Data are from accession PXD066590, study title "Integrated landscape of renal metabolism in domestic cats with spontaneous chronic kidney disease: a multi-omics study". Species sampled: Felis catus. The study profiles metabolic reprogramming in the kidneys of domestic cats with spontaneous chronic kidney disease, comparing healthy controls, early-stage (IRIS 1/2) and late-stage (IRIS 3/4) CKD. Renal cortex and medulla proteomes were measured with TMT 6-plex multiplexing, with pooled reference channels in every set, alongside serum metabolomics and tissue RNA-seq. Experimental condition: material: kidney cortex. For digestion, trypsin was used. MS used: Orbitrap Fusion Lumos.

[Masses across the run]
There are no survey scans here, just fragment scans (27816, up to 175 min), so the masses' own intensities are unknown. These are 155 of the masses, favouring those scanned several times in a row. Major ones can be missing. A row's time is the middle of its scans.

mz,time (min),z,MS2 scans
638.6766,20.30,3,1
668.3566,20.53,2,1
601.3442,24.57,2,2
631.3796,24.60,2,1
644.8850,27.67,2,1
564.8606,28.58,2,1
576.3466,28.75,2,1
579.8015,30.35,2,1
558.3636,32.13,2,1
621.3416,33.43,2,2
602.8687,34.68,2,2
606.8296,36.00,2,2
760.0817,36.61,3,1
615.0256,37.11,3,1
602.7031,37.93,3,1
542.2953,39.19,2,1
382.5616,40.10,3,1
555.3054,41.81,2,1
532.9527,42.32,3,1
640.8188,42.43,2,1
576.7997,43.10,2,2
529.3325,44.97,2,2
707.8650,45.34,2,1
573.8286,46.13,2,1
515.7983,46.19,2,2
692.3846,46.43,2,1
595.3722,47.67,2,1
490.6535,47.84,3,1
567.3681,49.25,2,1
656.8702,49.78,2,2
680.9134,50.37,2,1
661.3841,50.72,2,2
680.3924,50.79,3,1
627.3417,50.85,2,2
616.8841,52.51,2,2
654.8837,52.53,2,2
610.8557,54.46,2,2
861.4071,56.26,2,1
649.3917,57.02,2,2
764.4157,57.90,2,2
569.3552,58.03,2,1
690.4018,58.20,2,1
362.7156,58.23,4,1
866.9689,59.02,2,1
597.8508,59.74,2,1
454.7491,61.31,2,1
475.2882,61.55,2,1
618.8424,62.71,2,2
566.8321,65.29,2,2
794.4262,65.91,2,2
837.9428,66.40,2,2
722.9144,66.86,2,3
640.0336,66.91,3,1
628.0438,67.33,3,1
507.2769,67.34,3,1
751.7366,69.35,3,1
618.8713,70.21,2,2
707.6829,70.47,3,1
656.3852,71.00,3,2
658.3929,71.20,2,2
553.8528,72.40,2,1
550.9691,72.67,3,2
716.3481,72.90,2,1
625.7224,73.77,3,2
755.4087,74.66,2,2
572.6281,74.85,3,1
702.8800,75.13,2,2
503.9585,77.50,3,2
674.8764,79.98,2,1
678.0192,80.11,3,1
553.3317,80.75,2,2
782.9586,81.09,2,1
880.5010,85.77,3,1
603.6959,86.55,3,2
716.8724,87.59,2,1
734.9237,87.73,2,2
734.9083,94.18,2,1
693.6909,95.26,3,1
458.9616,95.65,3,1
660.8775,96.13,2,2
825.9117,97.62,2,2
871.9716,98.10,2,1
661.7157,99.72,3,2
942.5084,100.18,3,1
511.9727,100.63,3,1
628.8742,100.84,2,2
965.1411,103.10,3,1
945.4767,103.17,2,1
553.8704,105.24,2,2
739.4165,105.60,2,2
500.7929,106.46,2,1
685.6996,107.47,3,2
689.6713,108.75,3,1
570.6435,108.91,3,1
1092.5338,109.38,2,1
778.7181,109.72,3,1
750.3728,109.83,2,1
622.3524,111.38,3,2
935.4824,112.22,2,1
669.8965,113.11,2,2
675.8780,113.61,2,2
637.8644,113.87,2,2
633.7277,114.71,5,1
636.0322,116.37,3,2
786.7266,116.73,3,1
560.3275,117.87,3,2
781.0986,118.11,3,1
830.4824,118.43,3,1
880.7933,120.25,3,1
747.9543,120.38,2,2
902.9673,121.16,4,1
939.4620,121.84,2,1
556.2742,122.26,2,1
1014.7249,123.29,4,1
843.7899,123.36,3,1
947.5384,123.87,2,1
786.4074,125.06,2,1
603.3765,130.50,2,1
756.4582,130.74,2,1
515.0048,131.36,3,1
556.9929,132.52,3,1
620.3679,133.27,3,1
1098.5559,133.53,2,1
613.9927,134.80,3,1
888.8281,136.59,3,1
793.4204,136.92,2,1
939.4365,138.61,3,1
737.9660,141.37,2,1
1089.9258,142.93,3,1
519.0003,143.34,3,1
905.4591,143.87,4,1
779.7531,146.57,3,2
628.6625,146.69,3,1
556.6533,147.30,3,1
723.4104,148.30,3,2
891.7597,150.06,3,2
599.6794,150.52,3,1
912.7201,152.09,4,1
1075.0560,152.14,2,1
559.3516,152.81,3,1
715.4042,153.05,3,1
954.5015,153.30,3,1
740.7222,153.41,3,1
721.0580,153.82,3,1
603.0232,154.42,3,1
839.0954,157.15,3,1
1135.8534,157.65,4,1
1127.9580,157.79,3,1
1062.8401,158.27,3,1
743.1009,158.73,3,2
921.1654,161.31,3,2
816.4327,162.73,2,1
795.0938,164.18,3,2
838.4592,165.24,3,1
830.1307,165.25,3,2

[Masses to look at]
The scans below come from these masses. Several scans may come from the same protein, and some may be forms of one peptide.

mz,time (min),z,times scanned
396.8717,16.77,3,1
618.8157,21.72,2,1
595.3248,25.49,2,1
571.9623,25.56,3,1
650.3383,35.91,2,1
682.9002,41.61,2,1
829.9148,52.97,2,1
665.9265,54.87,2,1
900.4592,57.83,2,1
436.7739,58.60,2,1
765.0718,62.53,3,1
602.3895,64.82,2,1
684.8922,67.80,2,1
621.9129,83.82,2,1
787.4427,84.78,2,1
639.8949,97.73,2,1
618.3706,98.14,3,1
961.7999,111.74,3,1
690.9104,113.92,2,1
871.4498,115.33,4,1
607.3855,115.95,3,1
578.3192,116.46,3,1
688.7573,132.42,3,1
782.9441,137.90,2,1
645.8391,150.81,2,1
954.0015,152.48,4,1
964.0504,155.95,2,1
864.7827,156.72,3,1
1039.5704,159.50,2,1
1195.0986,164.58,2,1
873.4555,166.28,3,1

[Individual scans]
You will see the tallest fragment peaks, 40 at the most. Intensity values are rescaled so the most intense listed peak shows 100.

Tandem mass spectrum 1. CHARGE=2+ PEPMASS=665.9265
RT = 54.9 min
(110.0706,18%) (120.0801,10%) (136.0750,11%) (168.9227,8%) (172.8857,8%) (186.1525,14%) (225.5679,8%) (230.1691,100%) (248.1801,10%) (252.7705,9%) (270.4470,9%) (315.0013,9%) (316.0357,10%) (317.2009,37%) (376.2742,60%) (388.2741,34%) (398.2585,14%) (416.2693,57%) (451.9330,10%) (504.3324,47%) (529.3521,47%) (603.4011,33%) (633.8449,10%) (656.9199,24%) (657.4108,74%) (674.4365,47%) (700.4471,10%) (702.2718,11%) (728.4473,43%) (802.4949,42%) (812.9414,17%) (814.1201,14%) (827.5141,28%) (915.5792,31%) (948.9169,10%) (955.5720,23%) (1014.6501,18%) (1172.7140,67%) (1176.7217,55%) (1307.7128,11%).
Top hit: (tmt)-SVIQAVQK(tmt), probability 0.50 / (tmt)-SVLQAVQK(tmt), probability 0.50
The sequence fits with Ile and with Leu.
Source protein: Reticulon (RTN3, A0ABI8AGP9)
Interpreted peaks for the leading candidate: {"230.1691": "cleaved tag", "657.4108": "b4", "376.2742": "y1", "416.2693": "b2", "504.3324": "y2", "674.4365": "y4", "529.3521": "b3", "728.4473": "b5", "802.4949": "y5", "317.2009": "b1", "388.2741": "a2", "603.4011": "y3", "915.5792": "y6", "827.5141": "b6", "656.9199": "p-H2O++", "955.5720": "b7", "1014.6501": "y7", "398.2585": "b2-H2O"}

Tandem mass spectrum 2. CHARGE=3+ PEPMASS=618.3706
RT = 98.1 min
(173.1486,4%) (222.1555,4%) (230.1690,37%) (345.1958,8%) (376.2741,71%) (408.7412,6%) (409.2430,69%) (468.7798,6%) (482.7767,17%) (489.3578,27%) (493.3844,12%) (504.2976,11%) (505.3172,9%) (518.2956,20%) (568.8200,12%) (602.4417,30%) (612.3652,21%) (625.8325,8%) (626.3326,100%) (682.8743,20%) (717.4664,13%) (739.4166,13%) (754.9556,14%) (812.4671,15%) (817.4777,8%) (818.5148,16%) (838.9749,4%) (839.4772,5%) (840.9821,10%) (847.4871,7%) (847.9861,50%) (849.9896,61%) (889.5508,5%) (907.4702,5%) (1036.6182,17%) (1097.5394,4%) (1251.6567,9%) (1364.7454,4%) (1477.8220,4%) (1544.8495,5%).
Top hit: (tmt)-DK(tmt)DFATDIIK(tmt), probability 0.99
Source protein: inorganic diphosphatase (PPA1, A0ABI7YW96)
Interpreted peaks: {"626.3326": "b7++", "376.2741": "y1", "409.2430": "b3++", "230.1690": "cleaved tag", "602.4417": "y3", "489.3578": "y2", "612.3652": "p-H2O+++", "682.8743": "b8++", "518.2956": "b5++", "1036.6182": "y7", "482.7767": "b4++", "818.5148": "y5", "754.9556": "y9++", "739.4166": "b9++", "717.4664": "y4", "568.8200": "b6++", "1251.6567": "b7", "345.1958": "b1", "817.4777": "b3", "889.5508": "y6", "1364.7454": "b8", "1477.8220": "b9"}

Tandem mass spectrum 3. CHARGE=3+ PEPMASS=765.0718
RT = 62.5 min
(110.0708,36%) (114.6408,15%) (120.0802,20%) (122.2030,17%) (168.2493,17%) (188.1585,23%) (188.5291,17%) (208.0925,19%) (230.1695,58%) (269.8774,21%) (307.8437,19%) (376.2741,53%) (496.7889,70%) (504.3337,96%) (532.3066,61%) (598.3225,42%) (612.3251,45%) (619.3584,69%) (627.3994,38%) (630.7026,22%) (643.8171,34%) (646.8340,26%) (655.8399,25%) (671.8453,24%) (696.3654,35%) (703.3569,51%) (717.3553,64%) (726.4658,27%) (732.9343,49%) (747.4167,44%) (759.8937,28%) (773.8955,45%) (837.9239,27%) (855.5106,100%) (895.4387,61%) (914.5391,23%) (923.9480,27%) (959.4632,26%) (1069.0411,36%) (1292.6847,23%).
Top hit: (tmt)-QEREPVGTC(cam)FLQDGAK(tmt), probability 0.90
Source protein: Integrin subunit alpha V (ITGAV, A0ABI7YCS4)
Interpreted peaks: {"504.3337": "y3", "619.3584": "y4", "717.3553": "b10++", "895.4387": "b13++", "230.1695": "cleaved tag", "376.2741": "y1", "773.8955": "b11++", "747.4167": "y5", "643.8171": "b9++", "923.9480": "b14++", "837.9239": "b12++", "959.4632": "b15++", "120.0802": "immonium F"}

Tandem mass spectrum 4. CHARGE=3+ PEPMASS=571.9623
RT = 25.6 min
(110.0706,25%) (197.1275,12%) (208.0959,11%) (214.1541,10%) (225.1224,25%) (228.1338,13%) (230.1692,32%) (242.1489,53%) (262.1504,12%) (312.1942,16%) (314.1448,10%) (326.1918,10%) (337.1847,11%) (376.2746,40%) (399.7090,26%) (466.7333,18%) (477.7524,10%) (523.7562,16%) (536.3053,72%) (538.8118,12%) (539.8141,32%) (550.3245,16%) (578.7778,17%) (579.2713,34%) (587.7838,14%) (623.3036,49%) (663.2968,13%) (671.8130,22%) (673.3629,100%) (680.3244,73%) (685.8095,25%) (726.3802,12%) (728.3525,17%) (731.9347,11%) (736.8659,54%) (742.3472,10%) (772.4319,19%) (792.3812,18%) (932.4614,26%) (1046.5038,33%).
Top hit: LQINAQNC(cam)VHC(cam)K(tmt), probability 0.99
Source protein: Electron transfer flavoprotein-ubiquinone oxidoreductase (ETFDH, U5Q9M7)
Interpreted peaks: {"673.3629": "y3", "680.3244": "y9++", "536.3053": "y2", "736.8659": "y10++", "242.1489": "b2", "623.3036": "y8++", "376.2746": "y1", "579.2713": "y7-NH3++", "1046.5038": "y6", "230.1692": "cleaved tag", "932.4614": "y5", "110.0706": "immonium H", "225.1224": "b2-NH3", "671.8130": "y9-NH3++", "772.4319": "y4", "466.7333": "y5++", "792.3812": "y11-NH3++", "728.3525": "y10-NH3++", "523.7562": "y6++", "587.7838": "y7++", "228.1338": "internal IN", "337.1847": "y3++", "214.1541": "a2", "314.1448": "internal NAQ"}

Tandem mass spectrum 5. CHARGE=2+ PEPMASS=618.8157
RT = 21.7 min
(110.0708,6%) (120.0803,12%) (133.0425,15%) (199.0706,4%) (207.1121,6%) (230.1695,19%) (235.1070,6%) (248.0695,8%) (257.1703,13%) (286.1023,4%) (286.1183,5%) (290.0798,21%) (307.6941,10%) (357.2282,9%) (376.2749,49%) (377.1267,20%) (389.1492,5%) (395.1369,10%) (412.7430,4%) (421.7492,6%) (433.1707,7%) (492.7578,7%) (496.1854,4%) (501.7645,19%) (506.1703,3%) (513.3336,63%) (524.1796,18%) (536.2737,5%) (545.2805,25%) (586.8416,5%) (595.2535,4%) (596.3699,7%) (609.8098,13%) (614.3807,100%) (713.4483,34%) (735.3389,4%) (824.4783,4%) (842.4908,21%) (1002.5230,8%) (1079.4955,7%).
Top hit: FSC(cam)EVTHK(tmt), probability 0.99
Source protein: Ig kappa chain (A0A291NH05)
Interpreted peaks: {"614.3807": "y3", "513.3336": "y2", "376.2749": "y1", "713.4483": "y4", "545.2805": "y7++", "842.4908": "y5", "290.0798": "internal C(cam)E", "377.1267": "b3-H2O", "501.7645": "y6++", "230.1695": "cleaved tag", "524.1796": "b4", "133.0425": "immonium C(cam)", "609.8098": "p-H2O++", "120.0803": "immonium F", "395.1369": "b3", "357.2282": "y4++", "1002.5230": "y6", "248.0695": "internal SC(cam)", "492.7578": "y6-H2O++", "596.3699": "y3-H2O", "207.1121": "a2", "421.7492": "y5++", "110.0708": "immonium H", "235.1070": "b2", "389.1492": "internal C(cam)EV", "536.2737": "y7-H2O++", "496.1854": "a4", "824.4783": "y5-H2O", "412.7430": "y5-H2O++", "506.1703": "b4-H2O"}

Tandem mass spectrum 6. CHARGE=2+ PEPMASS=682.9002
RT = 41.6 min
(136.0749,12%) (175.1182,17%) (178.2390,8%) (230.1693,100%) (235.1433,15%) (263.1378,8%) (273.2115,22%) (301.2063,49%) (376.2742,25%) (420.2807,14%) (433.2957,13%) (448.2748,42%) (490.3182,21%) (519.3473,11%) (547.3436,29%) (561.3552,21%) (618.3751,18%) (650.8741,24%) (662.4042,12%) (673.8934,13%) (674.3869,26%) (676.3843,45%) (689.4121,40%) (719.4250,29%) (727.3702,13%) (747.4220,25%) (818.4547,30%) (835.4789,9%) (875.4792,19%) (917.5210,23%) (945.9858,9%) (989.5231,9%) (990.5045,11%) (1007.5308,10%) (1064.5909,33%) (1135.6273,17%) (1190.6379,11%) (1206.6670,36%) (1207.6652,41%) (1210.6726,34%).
Top hit: (tmt)-AFVEAQNK(tmt), probability 0.99
Source protein: Prolyl endopeptidase (PREP, A0ABI7VX42)
Interpreted peaks: {"230.1693": "cleaved tag", "301.2063": "b1", "676.3843": "b4", "448.2748": "b2", "689.4121": "y4", "1064.5909": "y7", "818.4547": "y5", "719.4250": "a5", "547.3436": "b3", "674.3869": "p-NH3++", "747.4220": "b5", "376.2742": "y1", "917.5210": "y6", "273.2115": "a1", "490.3182": "y2", "875.4792": "b6", "618.3751": "y3", "420.2807": "a2", "673.8934": "p-H2O++", "519.3473": "a3", "989.5231": "b7"}

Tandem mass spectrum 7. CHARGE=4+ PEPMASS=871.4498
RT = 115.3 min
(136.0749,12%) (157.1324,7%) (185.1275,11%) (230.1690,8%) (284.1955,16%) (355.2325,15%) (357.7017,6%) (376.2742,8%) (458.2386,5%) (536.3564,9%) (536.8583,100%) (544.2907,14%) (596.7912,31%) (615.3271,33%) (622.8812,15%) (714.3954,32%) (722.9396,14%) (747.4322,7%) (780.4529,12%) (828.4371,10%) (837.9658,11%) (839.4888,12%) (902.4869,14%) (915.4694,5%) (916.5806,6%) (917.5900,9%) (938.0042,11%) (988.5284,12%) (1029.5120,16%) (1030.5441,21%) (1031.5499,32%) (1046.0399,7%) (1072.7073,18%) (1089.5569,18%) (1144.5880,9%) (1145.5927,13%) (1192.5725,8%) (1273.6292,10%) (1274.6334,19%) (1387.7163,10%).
Top hit: (tmt)-DAQAVNSNYLSDTAEDDSLGDPK(tmt)LEK(tmt), probability 0.99
Source protein: LDL receptor related protein associated protein 1 (LRPAP1, A0ABI7ZB08)
Interpreted peaks: {"536.8583": "y5++", "615.3271": "b4", "714.3954": "b5", "1089.5569": "y16++", "1072.7073": "y5", "1029.5120": "b8", "622.8812": "y7++", "544.2907": "b3", "722.9396": "y9++", "902.4869": "y12++", "780.4529": "y10++", "136.0749": "immonium Y", "988.5284": "y14++", "837.9658": "y11++", "938.0042": "y13++", "828.4371": "b6", "1192.5725": "b9", "230.1690": "cleaved tag", "376.2742": "y1", "1046.0399": "y15++", "915.4694": "b7"}

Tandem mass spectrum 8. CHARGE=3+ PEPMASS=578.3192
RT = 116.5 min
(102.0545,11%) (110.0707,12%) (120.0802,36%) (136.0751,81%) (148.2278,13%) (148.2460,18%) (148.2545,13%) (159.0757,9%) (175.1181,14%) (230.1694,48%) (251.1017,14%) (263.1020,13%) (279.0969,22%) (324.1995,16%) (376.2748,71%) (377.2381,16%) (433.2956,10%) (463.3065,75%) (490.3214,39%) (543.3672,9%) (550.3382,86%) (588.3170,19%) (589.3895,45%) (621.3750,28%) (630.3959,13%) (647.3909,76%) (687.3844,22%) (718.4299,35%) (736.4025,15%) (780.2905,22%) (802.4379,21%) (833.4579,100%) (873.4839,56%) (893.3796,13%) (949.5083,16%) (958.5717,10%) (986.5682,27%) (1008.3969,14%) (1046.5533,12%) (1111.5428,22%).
Top hit: (tmt)-QETVPFGDAVLATR, probability 0.90
Source protein: Glutamine-dependent NAD(+) synthetase (NADSYN1, A0ABI7W2E5)
Interpreted peaks: {"230.1694": "cleaved tag", "120.0802": "immonium F", "687.3844": "b4", "802.4379": "y8", "588.3170": "b3", "949.5083": "y9", "175.1181": "y1", "630.3959": "y6", "1046.5533": "y10", "102.0545": "immonium E"}

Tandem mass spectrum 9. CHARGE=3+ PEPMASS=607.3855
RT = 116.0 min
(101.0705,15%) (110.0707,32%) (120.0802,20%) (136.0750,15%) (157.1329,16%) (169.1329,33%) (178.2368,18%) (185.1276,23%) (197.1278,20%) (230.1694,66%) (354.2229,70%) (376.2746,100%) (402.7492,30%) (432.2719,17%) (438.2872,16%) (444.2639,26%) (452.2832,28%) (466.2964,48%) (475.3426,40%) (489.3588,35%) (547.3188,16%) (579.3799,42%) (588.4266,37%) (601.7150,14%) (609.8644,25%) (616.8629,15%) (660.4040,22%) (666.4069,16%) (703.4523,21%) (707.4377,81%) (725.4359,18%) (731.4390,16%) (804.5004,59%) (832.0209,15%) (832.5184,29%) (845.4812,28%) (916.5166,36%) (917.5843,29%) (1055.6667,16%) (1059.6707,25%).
Top hit: (tmt)-VHIQPVITDLVK(tmt), probability 0.99
Source protein: Methyltransferase small domain-containing protein (N6AMT1, A0ABI7Y8R7)
Interpreted peaks: {"376.2746": "y1", "707.4377": "b4", "354.2229": "b4++", "230.1694": "cleaved tag", "466.2964": "b2", "579.3799": "b3", "475.3426": "y2", "588.4266": "y3", "169.1329": "internal PV-CO", "110.0707": "immonium H", "402.7492": "b5++", "917.5843": "y6", "452.2832": "b6++", "703.4523": "y4", "197.1278": "internal PV", "101.0705": "immonium Q", "616.8629": "b9++"}

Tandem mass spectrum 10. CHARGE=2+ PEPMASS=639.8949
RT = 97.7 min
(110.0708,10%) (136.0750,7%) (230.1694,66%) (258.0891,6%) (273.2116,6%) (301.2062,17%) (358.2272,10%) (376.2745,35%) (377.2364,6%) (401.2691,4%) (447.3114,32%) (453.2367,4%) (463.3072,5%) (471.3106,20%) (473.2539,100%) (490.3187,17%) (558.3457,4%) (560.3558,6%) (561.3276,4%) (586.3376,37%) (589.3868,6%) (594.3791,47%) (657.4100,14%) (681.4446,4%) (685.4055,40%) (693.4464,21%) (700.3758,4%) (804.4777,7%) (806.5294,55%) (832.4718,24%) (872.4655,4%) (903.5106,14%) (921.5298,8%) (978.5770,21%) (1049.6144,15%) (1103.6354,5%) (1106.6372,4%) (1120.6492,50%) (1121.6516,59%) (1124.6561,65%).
Top hit: (tmt)-AGDLVFAK(tmt), probability 0.99
Source protein: PWWP domain-containing protein (HDGFL3, A0ABI7ZYB6)
Interpreted peaks: {"473.2539": "b3", "230.1694": "cleaved tag", "806.5294": "y5", "594.3791": "y3", "685.4055": "b5", "586.3376": "b4", "376.2745": "y1", "447.3114": "y2", "832.4718": "b6", "978.5770": "y7", "693.4464": "y4", "301.2062": "b1", "657.4100": "a5", "903.5106": "b7", "358.2272": "b2", "804.4777": "a6", "273.2116": "a1", "558.3457": "a4"}

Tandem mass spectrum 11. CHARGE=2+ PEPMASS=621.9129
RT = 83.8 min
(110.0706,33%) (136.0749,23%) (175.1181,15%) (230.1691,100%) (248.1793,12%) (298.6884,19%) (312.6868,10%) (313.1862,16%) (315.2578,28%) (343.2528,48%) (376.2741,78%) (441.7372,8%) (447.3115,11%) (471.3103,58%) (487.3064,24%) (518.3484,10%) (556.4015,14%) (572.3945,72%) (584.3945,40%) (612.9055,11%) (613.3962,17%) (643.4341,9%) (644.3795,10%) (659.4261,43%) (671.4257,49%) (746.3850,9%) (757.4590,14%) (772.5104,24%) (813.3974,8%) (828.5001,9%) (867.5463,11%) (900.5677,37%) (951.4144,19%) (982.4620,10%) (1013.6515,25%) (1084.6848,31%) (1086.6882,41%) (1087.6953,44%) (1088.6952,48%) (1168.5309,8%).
Top hit: (tmt)-LQLSPVK(tmt), probability 0.95
Source protein: LDL receptor related protein associated protein 1 (LRPAP1, A0ABI7ZB08)
Interpreted peaks: {"230.1691": "cleaved tag", "376.2741": "y1", "572.3945": "y3", "471.3103": "b2", "671.4257": "b4", "343.2528": "b1", "659.4261": "y4", "584.3945": "b3", "900.5677": "y6", "315.2578": "a1", "772.5104": "y5", "613.3962": "p-NH3++", "556.4015": "a3", "867.5463": "b6", "612.9055": "p-H2O++", "643.4341": "a4"}

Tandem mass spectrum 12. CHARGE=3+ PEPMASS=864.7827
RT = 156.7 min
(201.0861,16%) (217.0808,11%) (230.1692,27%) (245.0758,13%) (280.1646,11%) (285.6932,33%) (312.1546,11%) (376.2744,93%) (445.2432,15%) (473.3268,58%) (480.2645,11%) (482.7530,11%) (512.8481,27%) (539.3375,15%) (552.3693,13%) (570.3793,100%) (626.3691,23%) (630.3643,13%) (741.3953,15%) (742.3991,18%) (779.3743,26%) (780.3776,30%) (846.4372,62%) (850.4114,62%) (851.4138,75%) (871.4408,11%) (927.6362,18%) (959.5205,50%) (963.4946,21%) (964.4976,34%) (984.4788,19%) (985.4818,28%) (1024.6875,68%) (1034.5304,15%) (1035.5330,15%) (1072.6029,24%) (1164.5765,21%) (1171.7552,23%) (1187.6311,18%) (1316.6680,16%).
Top hit: (tmt)-ALSESELIDELSEDFDPPK(tmt), probability 0.98
Source protein: Calpastatin (CAST, A0ABI7WUM1)
Interpreted peaks: {"570.3793": "y3", "376.2744": "y1", "846.4372": "b6", "473.3268": "y2", "959.5205": "b7", "285.6932": "y3++", "230.1692": "cleaved tag", "1072.6029": "b8", "1187.6311": "b9", "1316.6680": "b10", "552.3693": "y3-H2O", "630.3643": "b4"}
Likely also present: (tmt)-TAFDDAIAELDTLNEDSYK(tmt)/3 at m/z 863.77, with y2 539.3375, y3 626.3691, y4 741.3953, b5 779.3743, b6 850.4114, b7 963.4946, y6 984.4788, b8 1034.5304

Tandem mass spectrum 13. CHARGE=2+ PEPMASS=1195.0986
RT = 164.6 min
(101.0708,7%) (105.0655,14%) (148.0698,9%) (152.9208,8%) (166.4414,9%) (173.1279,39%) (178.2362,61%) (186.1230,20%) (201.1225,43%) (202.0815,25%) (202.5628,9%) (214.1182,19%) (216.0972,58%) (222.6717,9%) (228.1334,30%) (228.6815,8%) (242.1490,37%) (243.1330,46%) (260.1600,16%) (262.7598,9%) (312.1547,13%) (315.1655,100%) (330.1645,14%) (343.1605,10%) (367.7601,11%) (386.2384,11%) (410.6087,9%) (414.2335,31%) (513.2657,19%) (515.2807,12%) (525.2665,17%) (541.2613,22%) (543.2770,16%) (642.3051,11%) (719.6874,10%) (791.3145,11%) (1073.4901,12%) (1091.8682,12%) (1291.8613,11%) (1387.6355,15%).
Top hit: SLNVEPDGTGLTC(cam)SLASNIISQL, probability 0.60
Source protein: Peroxiredoxin-5 (A0ABI7YRC6), if the peptide is right
Interpreted peaks: {"315.1655": "b3", "216.0972": "internal GTG", "243.1330": "y2-NH3", "201.1225": "b2", "173.1279": "a2", "242.1490": "y2-H2O", "414.2335": "b4", "541.2613": "internal PDGTGL", "525.2665": "b5-H2O", "543.2770": "b5", "260.1600": "y2", "330.1645": "y3-NH3", "515.2807": "a5", "386.2384": "a4", "343.1605": "internal NVE", "101.0708": "immonium Q"}

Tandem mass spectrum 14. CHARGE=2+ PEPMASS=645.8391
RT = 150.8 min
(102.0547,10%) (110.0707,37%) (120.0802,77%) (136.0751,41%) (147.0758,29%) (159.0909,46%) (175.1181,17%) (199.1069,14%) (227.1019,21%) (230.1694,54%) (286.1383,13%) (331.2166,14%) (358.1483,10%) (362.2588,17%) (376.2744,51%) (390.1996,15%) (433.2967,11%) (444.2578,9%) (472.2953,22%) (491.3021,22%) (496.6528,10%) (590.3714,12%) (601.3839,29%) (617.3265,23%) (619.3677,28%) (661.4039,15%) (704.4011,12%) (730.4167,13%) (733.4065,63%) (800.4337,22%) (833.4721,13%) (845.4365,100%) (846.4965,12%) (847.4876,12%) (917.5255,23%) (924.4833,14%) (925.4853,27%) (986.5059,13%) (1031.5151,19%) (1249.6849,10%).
Top hit: (tmt)-C(cam)LNIDWIQ, probability 0.98
Source protein: Prolyl endopeptidase (PREP, A0ABI7VX42)
Interpreted peaks: {"845.4365": "b5", "230.1694": "cleaved tag", "159.0909": "immonium W", "147.0758": "y1", "617.3265": "b3", "1031.5151": "b6", "390.1996": "b1", "730.4167": "b4"}

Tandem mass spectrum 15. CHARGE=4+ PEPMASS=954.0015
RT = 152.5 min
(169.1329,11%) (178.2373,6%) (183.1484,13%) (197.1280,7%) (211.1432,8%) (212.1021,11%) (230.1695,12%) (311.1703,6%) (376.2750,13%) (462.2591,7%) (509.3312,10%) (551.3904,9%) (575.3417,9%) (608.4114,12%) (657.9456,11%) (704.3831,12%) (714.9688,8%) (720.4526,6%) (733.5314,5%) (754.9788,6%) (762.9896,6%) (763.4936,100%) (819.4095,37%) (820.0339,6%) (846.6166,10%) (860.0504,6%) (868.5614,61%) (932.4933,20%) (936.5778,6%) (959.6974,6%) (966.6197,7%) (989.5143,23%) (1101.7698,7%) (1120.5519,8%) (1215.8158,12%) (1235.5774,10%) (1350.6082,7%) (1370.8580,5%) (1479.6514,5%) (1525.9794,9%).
Top hit: (tmt)-TMLEDLGMDDEGDDDPVPLPNVNAAILK(tmt)K(tmt), probability 0.99
Source protein: S-phase kinase-associated protein 1 (SKP1, A0ABI7Z9Y1)
Interpreted peaks: {"763.4936": "y10++", "868.5614": "y12++", "819.4095": "b5", "989.5143": "b7", "932.4933": "b6", "183.1484": "internal PL-CO", "376.2750": "y1", "230.1695": "cleaved tag", "608.4114": "y7++", "1215.8158": "y7", "704.3831": "b4", "212.1021": "internal PN", "657.9456": "y8++", "169.1329": "internal PV-CO", "509.3312": "y10+++", "846.6166": "y3", "1235.5774": "b9", "1525.9794": "y10", "551.3904": "y6++", "575.3417": "b3", "714.9688": "y9++", "211.1432": "internal PL", "1120.5519": "b8", "1101.7698": "y6", "462.2591": "b2", "1350.6082": "b10", "966.6197": "y14++", "197.1280": "internal PV", "311.1703": "internal PNV", "959.6974": "y4", "820.0339": "y11++", "754.9788": "y10-NH3++", "860.0504": "y12-NH3++", "1479.6514": "b11", "733.5314": "y2"}

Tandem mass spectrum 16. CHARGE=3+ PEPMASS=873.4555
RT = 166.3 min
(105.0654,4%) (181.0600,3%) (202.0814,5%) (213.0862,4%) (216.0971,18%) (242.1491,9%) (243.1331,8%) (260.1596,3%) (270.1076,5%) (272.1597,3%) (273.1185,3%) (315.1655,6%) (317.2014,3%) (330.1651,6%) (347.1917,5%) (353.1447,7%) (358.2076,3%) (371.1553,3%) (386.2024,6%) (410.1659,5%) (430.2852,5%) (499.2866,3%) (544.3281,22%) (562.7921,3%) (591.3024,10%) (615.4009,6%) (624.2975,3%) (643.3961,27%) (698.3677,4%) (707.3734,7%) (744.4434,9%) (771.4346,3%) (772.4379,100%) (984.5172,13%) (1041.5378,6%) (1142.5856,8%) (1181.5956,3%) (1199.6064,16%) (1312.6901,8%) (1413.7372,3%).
Top hit: (tmt)-SLNVEPDGTGLTC(cam)SLASNIISQL, probability 0.99
Source protein: Peroxiredoxin-5 (A0ABI7YRC6)
Interpreted peaks: {"772.4379": "b5", "643.3961": "b4", "544.3281": "b3", "216.0971": "internal SQ", "1199.6064": "b10", "984.5172": "b7", "242.1491": "y2-H2O", "744.4434": "a5", "243.1331": "y2-NH3", "1142.5856": "b9", "1312.6901": "b11", "615.4009": "a4", "386.2024": "internal LASN", "315.1655": "internal SNI", "330.1651": "y3-NH3", "1041.5378": "b8", "202.0814": "internal SN", "347.1917": "y3", "430.2852": "b2", "270.1076": "internal PDG", "213.0862": "internal PD", "260.1596": "y2", "1181.5956": "b10-H2O", "273.1185": "internal ASN", "272.1597": "internal TGL", "317.2014": "b1", "1413.7372": "b12", "371.1553": "internal PDGT"}

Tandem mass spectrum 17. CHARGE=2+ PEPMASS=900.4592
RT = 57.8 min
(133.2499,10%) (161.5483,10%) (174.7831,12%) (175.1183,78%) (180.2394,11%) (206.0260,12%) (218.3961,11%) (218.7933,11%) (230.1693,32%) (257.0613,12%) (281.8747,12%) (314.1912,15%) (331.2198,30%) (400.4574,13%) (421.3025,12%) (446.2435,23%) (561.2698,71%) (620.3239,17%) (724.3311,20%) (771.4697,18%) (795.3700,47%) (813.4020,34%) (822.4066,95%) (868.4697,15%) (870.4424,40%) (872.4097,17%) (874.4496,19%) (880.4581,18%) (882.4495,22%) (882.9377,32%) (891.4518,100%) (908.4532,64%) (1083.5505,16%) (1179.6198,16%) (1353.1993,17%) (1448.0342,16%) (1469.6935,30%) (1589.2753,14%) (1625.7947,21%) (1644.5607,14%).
Top hit: (tmt)-SEDYALPSYVDRR, probability 0.99
Source protein: Cytochrome c oxidase subunit 4 (COX4I1, A0ABI7WGZ5)
Interpreted peaks: {"891.4518": "p-H2O++", "175.1183": "y1", "561.2698": "b3", "908.4532": "b6", "795.3700": "b5", "813.4020": "b12++", "230.1693": "cleaved tag", "331.2198": "y2", "1469.6935": "b11", "446.2435": "b2", "1625.7947": "b12", "724.3311": "b4", "874.4496": "y7-H2O", "880.4581": "a6", "620.3239": "y10++", "314.1912": "y2-NH3"}

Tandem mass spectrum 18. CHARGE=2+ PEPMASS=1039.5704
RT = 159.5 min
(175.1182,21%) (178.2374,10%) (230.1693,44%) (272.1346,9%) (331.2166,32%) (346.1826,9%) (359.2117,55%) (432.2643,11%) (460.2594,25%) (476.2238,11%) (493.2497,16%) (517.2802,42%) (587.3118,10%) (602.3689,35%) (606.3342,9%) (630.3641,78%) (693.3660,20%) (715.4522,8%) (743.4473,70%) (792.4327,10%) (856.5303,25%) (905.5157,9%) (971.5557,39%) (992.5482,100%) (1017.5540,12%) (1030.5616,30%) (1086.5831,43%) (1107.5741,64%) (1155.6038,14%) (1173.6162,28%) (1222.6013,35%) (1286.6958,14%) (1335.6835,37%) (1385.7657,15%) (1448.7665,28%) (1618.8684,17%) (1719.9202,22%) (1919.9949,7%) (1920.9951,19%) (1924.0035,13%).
Top hit: (tmt)-ETGLLLDDSLVSLFGNR, probability 0.99
Source protein: Peroxiredoxin-5 (A0ABI7YRC6)
Interpreted peaks: {"992.5482": "y9", "630.3641": "b4", "743.4473": "b5", "1107.5741": "y10", "359.2117": "b1", "230.1693": "cleaved tag", "1086.5831": "b8", "517.2802": "b3", "971.5557": "b7", "1335.6835": "y12", "602.3689": "a4", "1222.6013": "y11", "331.2166": "a1", "1030.5616": "p-H2O++", "1173.6162": "b9", "1448.7665": "y13", "856.5303": "b6", "460.2594": "b2", "1719.9202": "y16", "175.1182": "y1", "693.3660": "y6", "1618.8684": "y15", "493.2497": "y4", "1385.7657": "b11", "1286.6958": "b10", "1155.6038": "b9-H2O", "476.2238": "y4-NH3", "432.2643": "a2", "792.4327": "y7", "272.1346": "y2-NH3", "346.1826": "y3", "905.5157": "y8", "606.3342": "y5", "715.4522": "a5"}

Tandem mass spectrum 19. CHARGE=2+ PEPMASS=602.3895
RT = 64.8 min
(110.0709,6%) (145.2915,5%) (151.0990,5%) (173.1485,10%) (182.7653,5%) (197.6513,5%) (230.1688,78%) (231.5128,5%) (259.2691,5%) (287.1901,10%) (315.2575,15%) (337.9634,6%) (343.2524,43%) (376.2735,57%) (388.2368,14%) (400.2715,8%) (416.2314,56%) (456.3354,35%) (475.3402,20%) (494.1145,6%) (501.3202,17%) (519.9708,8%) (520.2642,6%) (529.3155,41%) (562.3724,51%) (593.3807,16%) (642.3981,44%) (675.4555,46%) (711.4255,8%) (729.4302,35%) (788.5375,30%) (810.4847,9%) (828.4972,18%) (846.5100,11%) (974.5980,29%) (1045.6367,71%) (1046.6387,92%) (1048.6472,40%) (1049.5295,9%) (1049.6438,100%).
Top hit: (tmt)-GEIISVK(tmt), probability 0.99
Source protein: inorganic diphosphatase (PPA1, A0ABI7YW96)
Interpreted peaks: {"230.1688": "cleaved tag", "376.2735": "y1", "416.2314": "b2", "562.3724": "y3", "675.4555": "y4", "642.3981": "b4", "529.3155": "b3", "729.4302": "b5", "788.5375": "y5", "475.3402": "y2", "828.4972": "b6", "501.3202": "a3", "593.3807": "p-H2O++", "388.2368": "a2", "287.1901": "b1", "810.4847": "b6-H2O", "711.4255": "b5-H2O"}

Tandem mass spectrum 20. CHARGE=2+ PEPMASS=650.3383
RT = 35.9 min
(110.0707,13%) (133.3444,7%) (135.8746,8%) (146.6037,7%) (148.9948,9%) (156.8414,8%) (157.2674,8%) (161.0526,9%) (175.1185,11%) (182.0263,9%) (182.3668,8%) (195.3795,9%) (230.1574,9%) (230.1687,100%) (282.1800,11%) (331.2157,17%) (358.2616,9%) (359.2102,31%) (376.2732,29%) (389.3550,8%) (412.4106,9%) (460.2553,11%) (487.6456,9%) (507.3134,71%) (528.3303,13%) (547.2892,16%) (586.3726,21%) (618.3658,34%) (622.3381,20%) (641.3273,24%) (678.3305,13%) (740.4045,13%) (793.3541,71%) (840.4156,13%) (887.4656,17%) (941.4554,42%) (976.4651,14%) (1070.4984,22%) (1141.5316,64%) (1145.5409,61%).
Top hit: (tmt)-ETSMDMK(tmt), probability 0.99
Source protein: NADH dehydrogenase [ubiquinone] iron-sulfur protein 8, mitochondrial (NDUFS8, A0ABI8AIX6)
Interpreted peaks: {"230.1687": "cleaved tag", "793.3541": "b5", "507.3134": "y2", "941.4554": "y6", "359.2102": "b1", "376.2732": "y1", "641.3273": "p-H2O++", "622.3381": "y3", "331.2157": "a1", "547.2892": "b3", "678.3305": "b4", "840.4156": "y5", "460.2553": "b2", "358.2616": "y1-H2O"}

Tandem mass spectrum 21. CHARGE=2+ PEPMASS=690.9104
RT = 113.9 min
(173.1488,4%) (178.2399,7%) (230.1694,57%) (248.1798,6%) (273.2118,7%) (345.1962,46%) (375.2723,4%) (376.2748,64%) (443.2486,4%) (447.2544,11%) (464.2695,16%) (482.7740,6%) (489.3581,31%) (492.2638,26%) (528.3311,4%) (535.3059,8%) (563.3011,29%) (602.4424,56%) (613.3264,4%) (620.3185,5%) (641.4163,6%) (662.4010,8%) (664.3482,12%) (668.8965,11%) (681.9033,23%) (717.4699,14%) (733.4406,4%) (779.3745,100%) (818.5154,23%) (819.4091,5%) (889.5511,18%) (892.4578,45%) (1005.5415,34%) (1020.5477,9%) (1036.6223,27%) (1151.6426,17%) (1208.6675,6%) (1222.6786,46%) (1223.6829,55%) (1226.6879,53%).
Relative to scan 2, this peptide measures about 472.28 Da lighter. Recurring here: that scan's b1, y1, y2, y3, y4, y5, y6 and y7. Shifted by that mass: scan 2's b7 to 779.3745 (b5 here), b8 to 892.4578 (b6 here), b9 to 1005.5415 (b7 here).
Top hit: (tmt)-DFATDIIK(tmt), probability 0.99
Source protein: inorganic diphosphatase (PPA1, A0ABI7YW96)
Interpreted peaks: {"779.3745": "b5", "376.2748": "y1", "230.1694": "cleaved tag", "602.4424": "y3", "345.1962": "b1", "892.4578": "b6", "1005.5415": "b7", "489.3581": "y2", "563.3011": "b3", "1036.6223": "y7", "492.2638": "b2", "818.5154": "y5", "681.9033": "p-H2O++", "889.5511": "y6", "464.2695": "a2", "717.4699": "y4", "664.3482": "b4", "535.3059": "a3", "443.2486": "internal TDII"}
Likely also present: (tmt)-AQVIHDAFNLASAQK(tmt)/3 at m/z 691.06, with b3 528.3311, b4 641.4163, y4 662.4010, y5 733.4406

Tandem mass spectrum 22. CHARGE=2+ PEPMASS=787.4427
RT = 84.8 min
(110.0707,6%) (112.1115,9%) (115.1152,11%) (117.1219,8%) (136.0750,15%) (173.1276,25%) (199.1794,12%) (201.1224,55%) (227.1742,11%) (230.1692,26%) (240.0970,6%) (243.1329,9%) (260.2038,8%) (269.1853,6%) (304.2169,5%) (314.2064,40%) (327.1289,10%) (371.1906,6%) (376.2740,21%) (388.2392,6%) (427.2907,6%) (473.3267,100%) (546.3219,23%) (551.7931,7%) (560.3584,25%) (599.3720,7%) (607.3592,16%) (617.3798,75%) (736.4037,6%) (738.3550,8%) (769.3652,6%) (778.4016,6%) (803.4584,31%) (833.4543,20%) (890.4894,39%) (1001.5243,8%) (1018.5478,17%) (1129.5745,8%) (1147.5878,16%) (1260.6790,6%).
Top hit: none found

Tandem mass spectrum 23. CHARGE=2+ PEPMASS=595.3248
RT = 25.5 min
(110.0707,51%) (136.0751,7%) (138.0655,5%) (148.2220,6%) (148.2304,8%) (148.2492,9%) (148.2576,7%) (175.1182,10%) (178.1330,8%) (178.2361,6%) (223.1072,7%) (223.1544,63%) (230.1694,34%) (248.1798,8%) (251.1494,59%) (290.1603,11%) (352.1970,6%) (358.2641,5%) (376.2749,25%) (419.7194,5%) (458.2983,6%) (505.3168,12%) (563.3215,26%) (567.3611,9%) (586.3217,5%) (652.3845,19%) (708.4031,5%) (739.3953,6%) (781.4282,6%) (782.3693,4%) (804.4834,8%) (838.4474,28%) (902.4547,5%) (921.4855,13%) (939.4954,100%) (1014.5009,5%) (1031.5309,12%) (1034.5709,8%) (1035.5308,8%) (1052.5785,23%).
Top hit: HLTGEFEK(tmt), probability 0.99
Source protein: GTP-binding nuclear protein Ran (A0ABI7ZWF6)
Interpreted peaks: {"939.4954": "y6", "223.1544": "a2", "251.1494": "b2", "110.0707": "immonium H", "230.1694": "cleaved tag", "838.4474": "y5", "376.2749": "y1", "1052.5785": "y7", "652.3845": "y3", "921.4855": "y6-H2O", "505.3168": "y2", "1034.5709": "y7-H2O", "352.1970": "b3", "781.4282": "y4", "358.2641": "y1-H2O", "586.3217": "p-H2O++"}

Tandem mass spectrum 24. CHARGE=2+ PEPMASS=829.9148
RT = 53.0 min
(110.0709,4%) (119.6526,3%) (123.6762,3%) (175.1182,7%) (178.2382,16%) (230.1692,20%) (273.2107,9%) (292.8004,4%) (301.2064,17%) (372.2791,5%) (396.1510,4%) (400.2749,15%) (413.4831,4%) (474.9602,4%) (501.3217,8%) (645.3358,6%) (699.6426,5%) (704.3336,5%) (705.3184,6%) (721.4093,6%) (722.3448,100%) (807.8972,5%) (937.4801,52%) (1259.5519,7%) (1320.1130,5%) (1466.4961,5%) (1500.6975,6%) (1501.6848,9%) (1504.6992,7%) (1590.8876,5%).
Top hit: (tmt)-AVTGYTDPYTGER, probability 0.99
Source protein: Epiplakin 1 (EPPK1, A0ABI7VST6)
Interpreted peaks: {"722.3448": "y6", "937.4801": "b7", "230.1692": "cleaved tag", "301.2064": "b1", "400.2749": "b2", "273.2107": "a1", "501.3217": "b3", "1259.5519": "y11", "175.1182": "y1", "705.3184": "y6-NH3", "721.4093": "b5", "372.2791": "a2", "704.3336": "y6-H2O"}

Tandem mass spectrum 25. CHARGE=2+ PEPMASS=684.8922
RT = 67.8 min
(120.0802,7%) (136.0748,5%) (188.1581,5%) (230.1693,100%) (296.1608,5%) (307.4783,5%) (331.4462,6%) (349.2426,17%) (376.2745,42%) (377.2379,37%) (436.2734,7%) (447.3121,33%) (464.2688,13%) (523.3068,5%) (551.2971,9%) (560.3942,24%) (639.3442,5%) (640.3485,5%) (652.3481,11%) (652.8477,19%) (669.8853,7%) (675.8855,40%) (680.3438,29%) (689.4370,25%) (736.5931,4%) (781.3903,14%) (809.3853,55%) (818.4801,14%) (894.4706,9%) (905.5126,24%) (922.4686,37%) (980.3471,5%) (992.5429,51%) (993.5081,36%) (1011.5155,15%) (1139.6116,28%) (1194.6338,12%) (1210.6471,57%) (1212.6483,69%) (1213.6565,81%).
Top hit: (tmt)-FSSEELAK(tmt), probability 0.99
Source protein: LDL receptor related protein associated protein 1 (LRPAP1, A0ABI7ZB08)
Interpreted peaks: {"230.1693": "cleaved tag", "809.3853": "b5", "992.5429": "y7", "376.2745": "y1", "675.8855": "p-H2O++", "377.2379": "b1", "922.4686": "b6", "993.5081": "b7", "447.3121": "y2", "680.3438": "b4", "689.4370": "y4", "905.5126": "y6", "560.3942": "y3", "349.2426": "a1", "818.4801": "y5", "781.3903": "a5", "464.2688": "b2", "652.3481": "a4", "551.2971": "b3", "894.4706": "a6", "120.0802": "immonium F", "436.2734": "a2", "523.3068": "a3"}

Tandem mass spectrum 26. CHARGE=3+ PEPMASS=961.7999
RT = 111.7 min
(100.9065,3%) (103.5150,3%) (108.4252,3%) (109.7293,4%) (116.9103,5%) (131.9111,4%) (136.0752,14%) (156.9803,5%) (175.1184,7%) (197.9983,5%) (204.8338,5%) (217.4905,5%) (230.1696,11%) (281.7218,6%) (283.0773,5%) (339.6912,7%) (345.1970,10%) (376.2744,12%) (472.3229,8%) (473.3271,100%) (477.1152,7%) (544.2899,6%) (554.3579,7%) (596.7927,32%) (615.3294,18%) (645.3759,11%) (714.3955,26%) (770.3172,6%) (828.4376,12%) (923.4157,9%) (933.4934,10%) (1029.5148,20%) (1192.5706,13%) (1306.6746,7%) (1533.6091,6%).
Against scan 7, this peptide measures about 599.39 Da lighter. Shared peaks include that scan's b3, b4, b5, b6, b8, b9 and y1. Shifted by that mass: that scan's y5 to 473.3271 (y2 here).
Top hit: (tmt)-DAQAVNSNYLSDTAEDDSLGDPK(tmt), probability 0.90
Source protein: LDL receptor related protein associated protein 1 (LRPAP1, A0ABI7ZB08)
Interpreted peaks: {"473.3271": "y2", "714.3955": "b5", "1029.5148": "b8", "615.3294": "b4", "136.0752": "immonium Y", "1192.5706": "b9", "376.2744": "y1", "828.4376": "b6", "645.3759": "y4", "230.1696": "cleaved tag", "345.1970": "b1", "544.2899": "b3"}

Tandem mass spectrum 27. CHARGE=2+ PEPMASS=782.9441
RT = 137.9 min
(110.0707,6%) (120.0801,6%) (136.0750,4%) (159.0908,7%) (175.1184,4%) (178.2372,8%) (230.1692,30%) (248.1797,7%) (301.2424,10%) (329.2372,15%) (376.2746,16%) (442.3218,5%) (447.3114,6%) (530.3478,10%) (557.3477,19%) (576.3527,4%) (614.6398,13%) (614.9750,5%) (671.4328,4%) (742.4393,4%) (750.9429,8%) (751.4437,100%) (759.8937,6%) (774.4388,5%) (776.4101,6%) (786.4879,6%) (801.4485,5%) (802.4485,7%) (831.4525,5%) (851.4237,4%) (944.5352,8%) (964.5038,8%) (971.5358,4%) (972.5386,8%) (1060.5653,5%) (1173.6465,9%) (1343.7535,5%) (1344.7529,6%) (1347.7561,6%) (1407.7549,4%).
Top hit: (tmt)-VIDLWDM(ox)AK(tmt), probability 0.99
Source protein: LDL receptor related protein associated protein 1 (LRPAP1, A0ABI7ZB08)
Interpreted peaks: {"230.1692": "cleaved tag", "557.3477": "b3", "376.2746": "y1", "329.2372": "b1", "301.2424": "a1", "530.3478": "y3-CH4SO", "944.5352": "y6-CH4SO", "750.9429": "p-CH4SO++", "159.0908": "immonium W", "447.3114": "y2", "442.3218": "b2", "831.4525": "y5-CH4SO", "971.5358": "b6"}

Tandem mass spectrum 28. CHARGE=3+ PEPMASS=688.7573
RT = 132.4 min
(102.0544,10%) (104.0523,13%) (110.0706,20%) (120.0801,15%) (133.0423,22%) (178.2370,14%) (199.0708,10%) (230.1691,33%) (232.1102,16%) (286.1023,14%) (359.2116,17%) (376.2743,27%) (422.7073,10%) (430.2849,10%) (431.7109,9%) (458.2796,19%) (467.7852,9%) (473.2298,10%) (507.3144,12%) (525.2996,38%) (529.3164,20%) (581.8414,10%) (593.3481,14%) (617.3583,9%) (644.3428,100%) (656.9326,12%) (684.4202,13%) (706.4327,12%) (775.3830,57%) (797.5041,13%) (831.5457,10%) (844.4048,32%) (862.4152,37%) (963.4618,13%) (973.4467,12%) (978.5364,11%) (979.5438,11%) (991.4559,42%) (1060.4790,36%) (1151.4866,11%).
Top hit: (tmt)-NVLQLHDLATGALLK(tmt), probability 0.99
Source protein: Prolyl endopeptidase (PREP, A0ABI7VX42)
Interpreted peaks: {"525.2996": "b7++", "230.1691": "cleaved tag", "376.2743": "y1", "110.0706": "immonium H", "797.5041": "b5", "684.4202": "b4", "581.8414": "b8++", "831.5457": "y6", "467.7852": "b6++", "617.3583": "b9++"}

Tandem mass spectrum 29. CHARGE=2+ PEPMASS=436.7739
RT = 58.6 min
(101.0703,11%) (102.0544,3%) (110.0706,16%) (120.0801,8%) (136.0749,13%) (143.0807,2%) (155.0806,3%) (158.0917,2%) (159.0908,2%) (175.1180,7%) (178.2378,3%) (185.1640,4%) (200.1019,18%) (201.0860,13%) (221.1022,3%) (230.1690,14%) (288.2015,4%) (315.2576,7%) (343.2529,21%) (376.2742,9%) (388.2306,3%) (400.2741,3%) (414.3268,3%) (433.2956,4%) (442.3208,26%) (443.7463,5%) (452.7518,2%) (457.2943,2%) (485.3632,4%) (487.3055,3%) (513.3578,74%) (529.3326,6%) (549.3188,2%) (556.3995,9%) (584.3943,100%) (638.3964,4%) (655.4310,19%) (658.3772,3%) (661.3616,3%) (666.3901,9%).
Top hit: (tmt)-VLAAAAAG, probability 0.75
Source protein: Laminin subunit gamma 1 (LAMC1, A0ABI7WDT1), if the peptide is right
Interpreted peaks: {"584.3943": "b4", "513.3578": "b3", "442.3208": "b2", "655.4310": "b5", "200.1019": "y3-H2O", "230.1690": "cleaved tag", "556.3995": "a4", "485.3632": "a3", "414.3268": "a2", "143.0807": "internal AA"}

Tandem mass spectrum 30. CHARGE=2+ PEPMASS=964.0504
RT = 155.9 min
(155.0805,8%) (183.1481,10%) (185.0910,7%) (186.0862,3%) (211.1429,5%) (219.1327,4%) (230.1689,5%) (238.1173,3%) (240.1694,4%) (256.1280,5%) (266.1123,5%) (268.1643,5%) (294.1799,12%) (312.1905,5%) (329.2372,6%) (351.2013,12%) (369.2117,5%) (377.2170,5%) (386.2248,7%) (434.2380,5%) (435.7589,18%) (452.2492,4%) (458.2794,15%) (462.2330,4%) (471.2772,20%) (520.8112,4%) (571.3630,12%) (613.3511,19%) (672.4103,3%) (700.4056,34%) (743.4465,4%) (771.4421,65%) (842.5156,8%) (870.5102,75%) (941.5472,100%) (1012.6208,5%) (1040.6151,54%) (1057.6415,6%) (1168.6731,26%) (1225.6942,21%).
Top hit: (tmt)-VEIEAVAVQGPLTTASL, probability 0.99
Source protein: 2-iminobutanoate/2-iminopropanoate deaminase (A0ABI7YKF6)
Interpreted peaks: {"941.5472": "b7", "870.5102": "b6", "771.4421": "b5", "1040.6151": "b8", "700.4056": "b4", "1168.6731": "b9", "1225.6942": "b10", "458.2794": "b2", "294.1799": "internal PLT-H2O", "571.3630": "b3", "183.1481": "internal PL-CO", "842.5156": "a6", "155.0805": "internal GP", "329.2372": "b1", "369.2117": "internal GPLT", "211.1429": "internal PL", "1012.6208": "a8", "230.1689": "cleaved tag", "268.1643": "internal GPL", "312.1905": "internal PLT", "219.1327": "y2", "743.4465": "a5", "672.4103": "a4", "186.0862": "internal QG"}

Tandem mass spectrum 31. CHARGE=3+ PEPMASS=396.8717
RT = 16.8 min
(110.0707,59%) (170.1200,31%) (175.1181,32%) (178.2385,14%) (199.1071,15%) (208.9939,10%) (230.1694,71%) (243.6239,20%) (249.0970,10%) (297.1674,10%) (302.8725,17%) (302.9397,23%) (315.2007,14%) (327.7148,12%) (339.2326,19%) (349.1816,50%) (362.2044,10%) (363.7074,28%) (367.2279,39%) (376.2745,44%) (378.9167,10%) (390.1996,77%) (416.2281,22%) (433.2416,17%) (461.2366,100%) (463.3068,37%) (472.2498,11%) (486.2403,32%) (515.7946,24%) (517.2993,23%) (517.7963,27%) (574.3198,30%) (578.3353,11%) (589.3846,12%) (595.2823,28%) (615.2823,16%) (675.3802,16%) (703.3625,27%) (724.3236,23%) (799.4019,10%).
Top hit: (tmt)-C(cam)AIEHSSR, probability 0.99
Source protein: Catalase (CAT, A0ABI7Z787)
Interpreted peaks: {"461.2366": "b2", "390.1996": "b1", "230.1694": "cleaved tag", "110.0707": "immonium H", "349.1816": "y3", "175.1181": "y1", "486.2403": "y4", "574.3198": "b3", "703.3625": "b4", "243.6239": "y4++", "433.2416": "a2", "615.2823": "y5", "799.4019": "y7", "362.2044": "a1"}

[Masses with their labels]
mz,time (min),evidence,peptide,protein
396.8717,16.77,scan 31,(tmt)-C(cam)AIEHSSR,CAT
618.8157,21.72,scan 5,FSC(cam)EVTHK(tmt),Ig kappa chain (A0A291NH05)
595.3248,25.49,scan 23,HLTGEFEK(tmt),GTP-binding nuclear protein Ran (A0ABI7ZWF6)
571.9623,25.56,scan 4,LQINAQNC(cam)VHC(cam)K(tmt),ETFDH
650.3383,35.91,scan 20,(tmt)-ETSMDMK(tmt),NDUFS8
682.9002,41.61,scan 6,(tmt)-AFVEAQNK(tmt),PREP
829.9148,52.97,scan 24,(tmt)-AVTGYTDPYTGER,EPPK1
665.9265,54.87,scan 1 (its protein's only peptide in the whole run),(tmt)-SVIQAVQK(tmt) (I or L uncertain),RTN3 (rests on one peptide)
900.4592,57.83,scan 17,(tmt)-SEDYALPSYVDRR,COX4I1
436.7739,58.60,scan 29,(tmt)-VLAAAAAG (uncertain),"LAMC1, if the peptide is right"
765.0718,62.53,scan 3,(tmt)-QEREPVGTC(cam)FLQDGAK(tmt),ITGAV
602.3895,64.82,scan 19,(tmt)-GEIISVK(tmt),PPA1
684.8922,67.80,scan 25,(tmt)-FSSEELAK(tmt),LRPAP1
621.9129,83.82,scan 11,(tmt)-LQLSPVK(tmt),LRPAP1
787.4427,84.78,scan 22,unknown,-
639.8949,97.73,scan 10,(tmt)-AGDLVFAK(tmt),HDGFL3
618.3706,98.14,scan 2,(tmt)-DK(tmt)DFATDIIK(tmt),PPA1
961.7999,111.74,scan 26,(tmt)-DAQAVNSNYLSDTAEDDSLGDPK(tmt),LRPAP1
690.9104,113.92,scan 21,(tmt)-DFATDIIK(tmt),PPA1
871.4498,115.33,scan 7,(tmt)-DAQAVNSNYLSDTAEDDSLGDPK(tmt)LEK(tmt),LRPAP1
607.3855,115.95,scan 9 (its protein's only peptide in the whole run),(tmt)-VHIQPVITDLVK(tmt),N6AMT1 (rests on one peptide)
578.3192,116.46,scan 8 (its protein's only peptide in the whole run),(tmt)-QETVPFGDAVLATR,NADSYN1 (rests on one peptide)
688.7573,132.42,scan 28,(tmt)-NVLQLHDLATGALLK(tmt),PREP
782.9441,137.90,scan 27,(tmt)-VIDLWDM(ox)AK(tmt),LRPAP1
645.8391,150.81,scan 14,(tmt)-C(cam)LNIDWIQ,PREP
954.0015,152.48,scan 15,(tmt)-TMLEDLGMDDEGDDDPVPLPNVNAAILK(tmt)K(tmt),SKP1
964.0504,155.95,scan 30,(tmt)-VEIEAVAVQGPLTTASL,2-iminobutanoate/2-iminopropanoate deaminase (A0ABI7YKF6)
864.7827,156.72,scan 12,(tmt)-ALSESELIDELSEDFDPPK(tmt),CAST
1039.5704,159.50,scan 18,(tmt)-ETGLLLDDSLVSLFGNR,Peroxiredoxin-5 (A0ABI7YRC6)
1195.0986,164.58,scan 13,SLNVEPDGTGLTC(cam)SLASNIISQL (uncertain),"Peroxiredoxin-5 (A0ABI7YRC6), if the peptide is right"
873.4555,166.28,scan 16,(tmt)-SLNVEPDGTGLTC(cam)SLASNIISQL,Peroxiredoxin-5 (A0ABI7YRC6)

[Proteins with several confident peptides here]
- Scans 2, 19 and 21: 3 peptides of inorganic diphosphatase (PPA1, A0ABI7YW96). These scans cover residues 133-139 and 212-221 of its 289 residues.
- Scans 6, 14 and 28: 3 peptides of Prolyl endopeptidase (PREP, A0ABI7VX42). These scans cover residues 62-69, 380-394 and 724-731 of its 731 residues.
- Scans 7, 11, 25, 26 and 27: 5 peptides of LDL receptor related protein associated protein 1 (LRPAP1, A0ABI7ZB08). These scans cover residues 169-175, 229-254, 319-326 and 413-421 of its 513 residues.
- Scans 16 and 18: 2 peptides of Peroxiredoxin-5 (A0ABI7YRC6). These scans cover residues 106-122 and 138-160 of its 160 residues. Scan 13 may belong here too.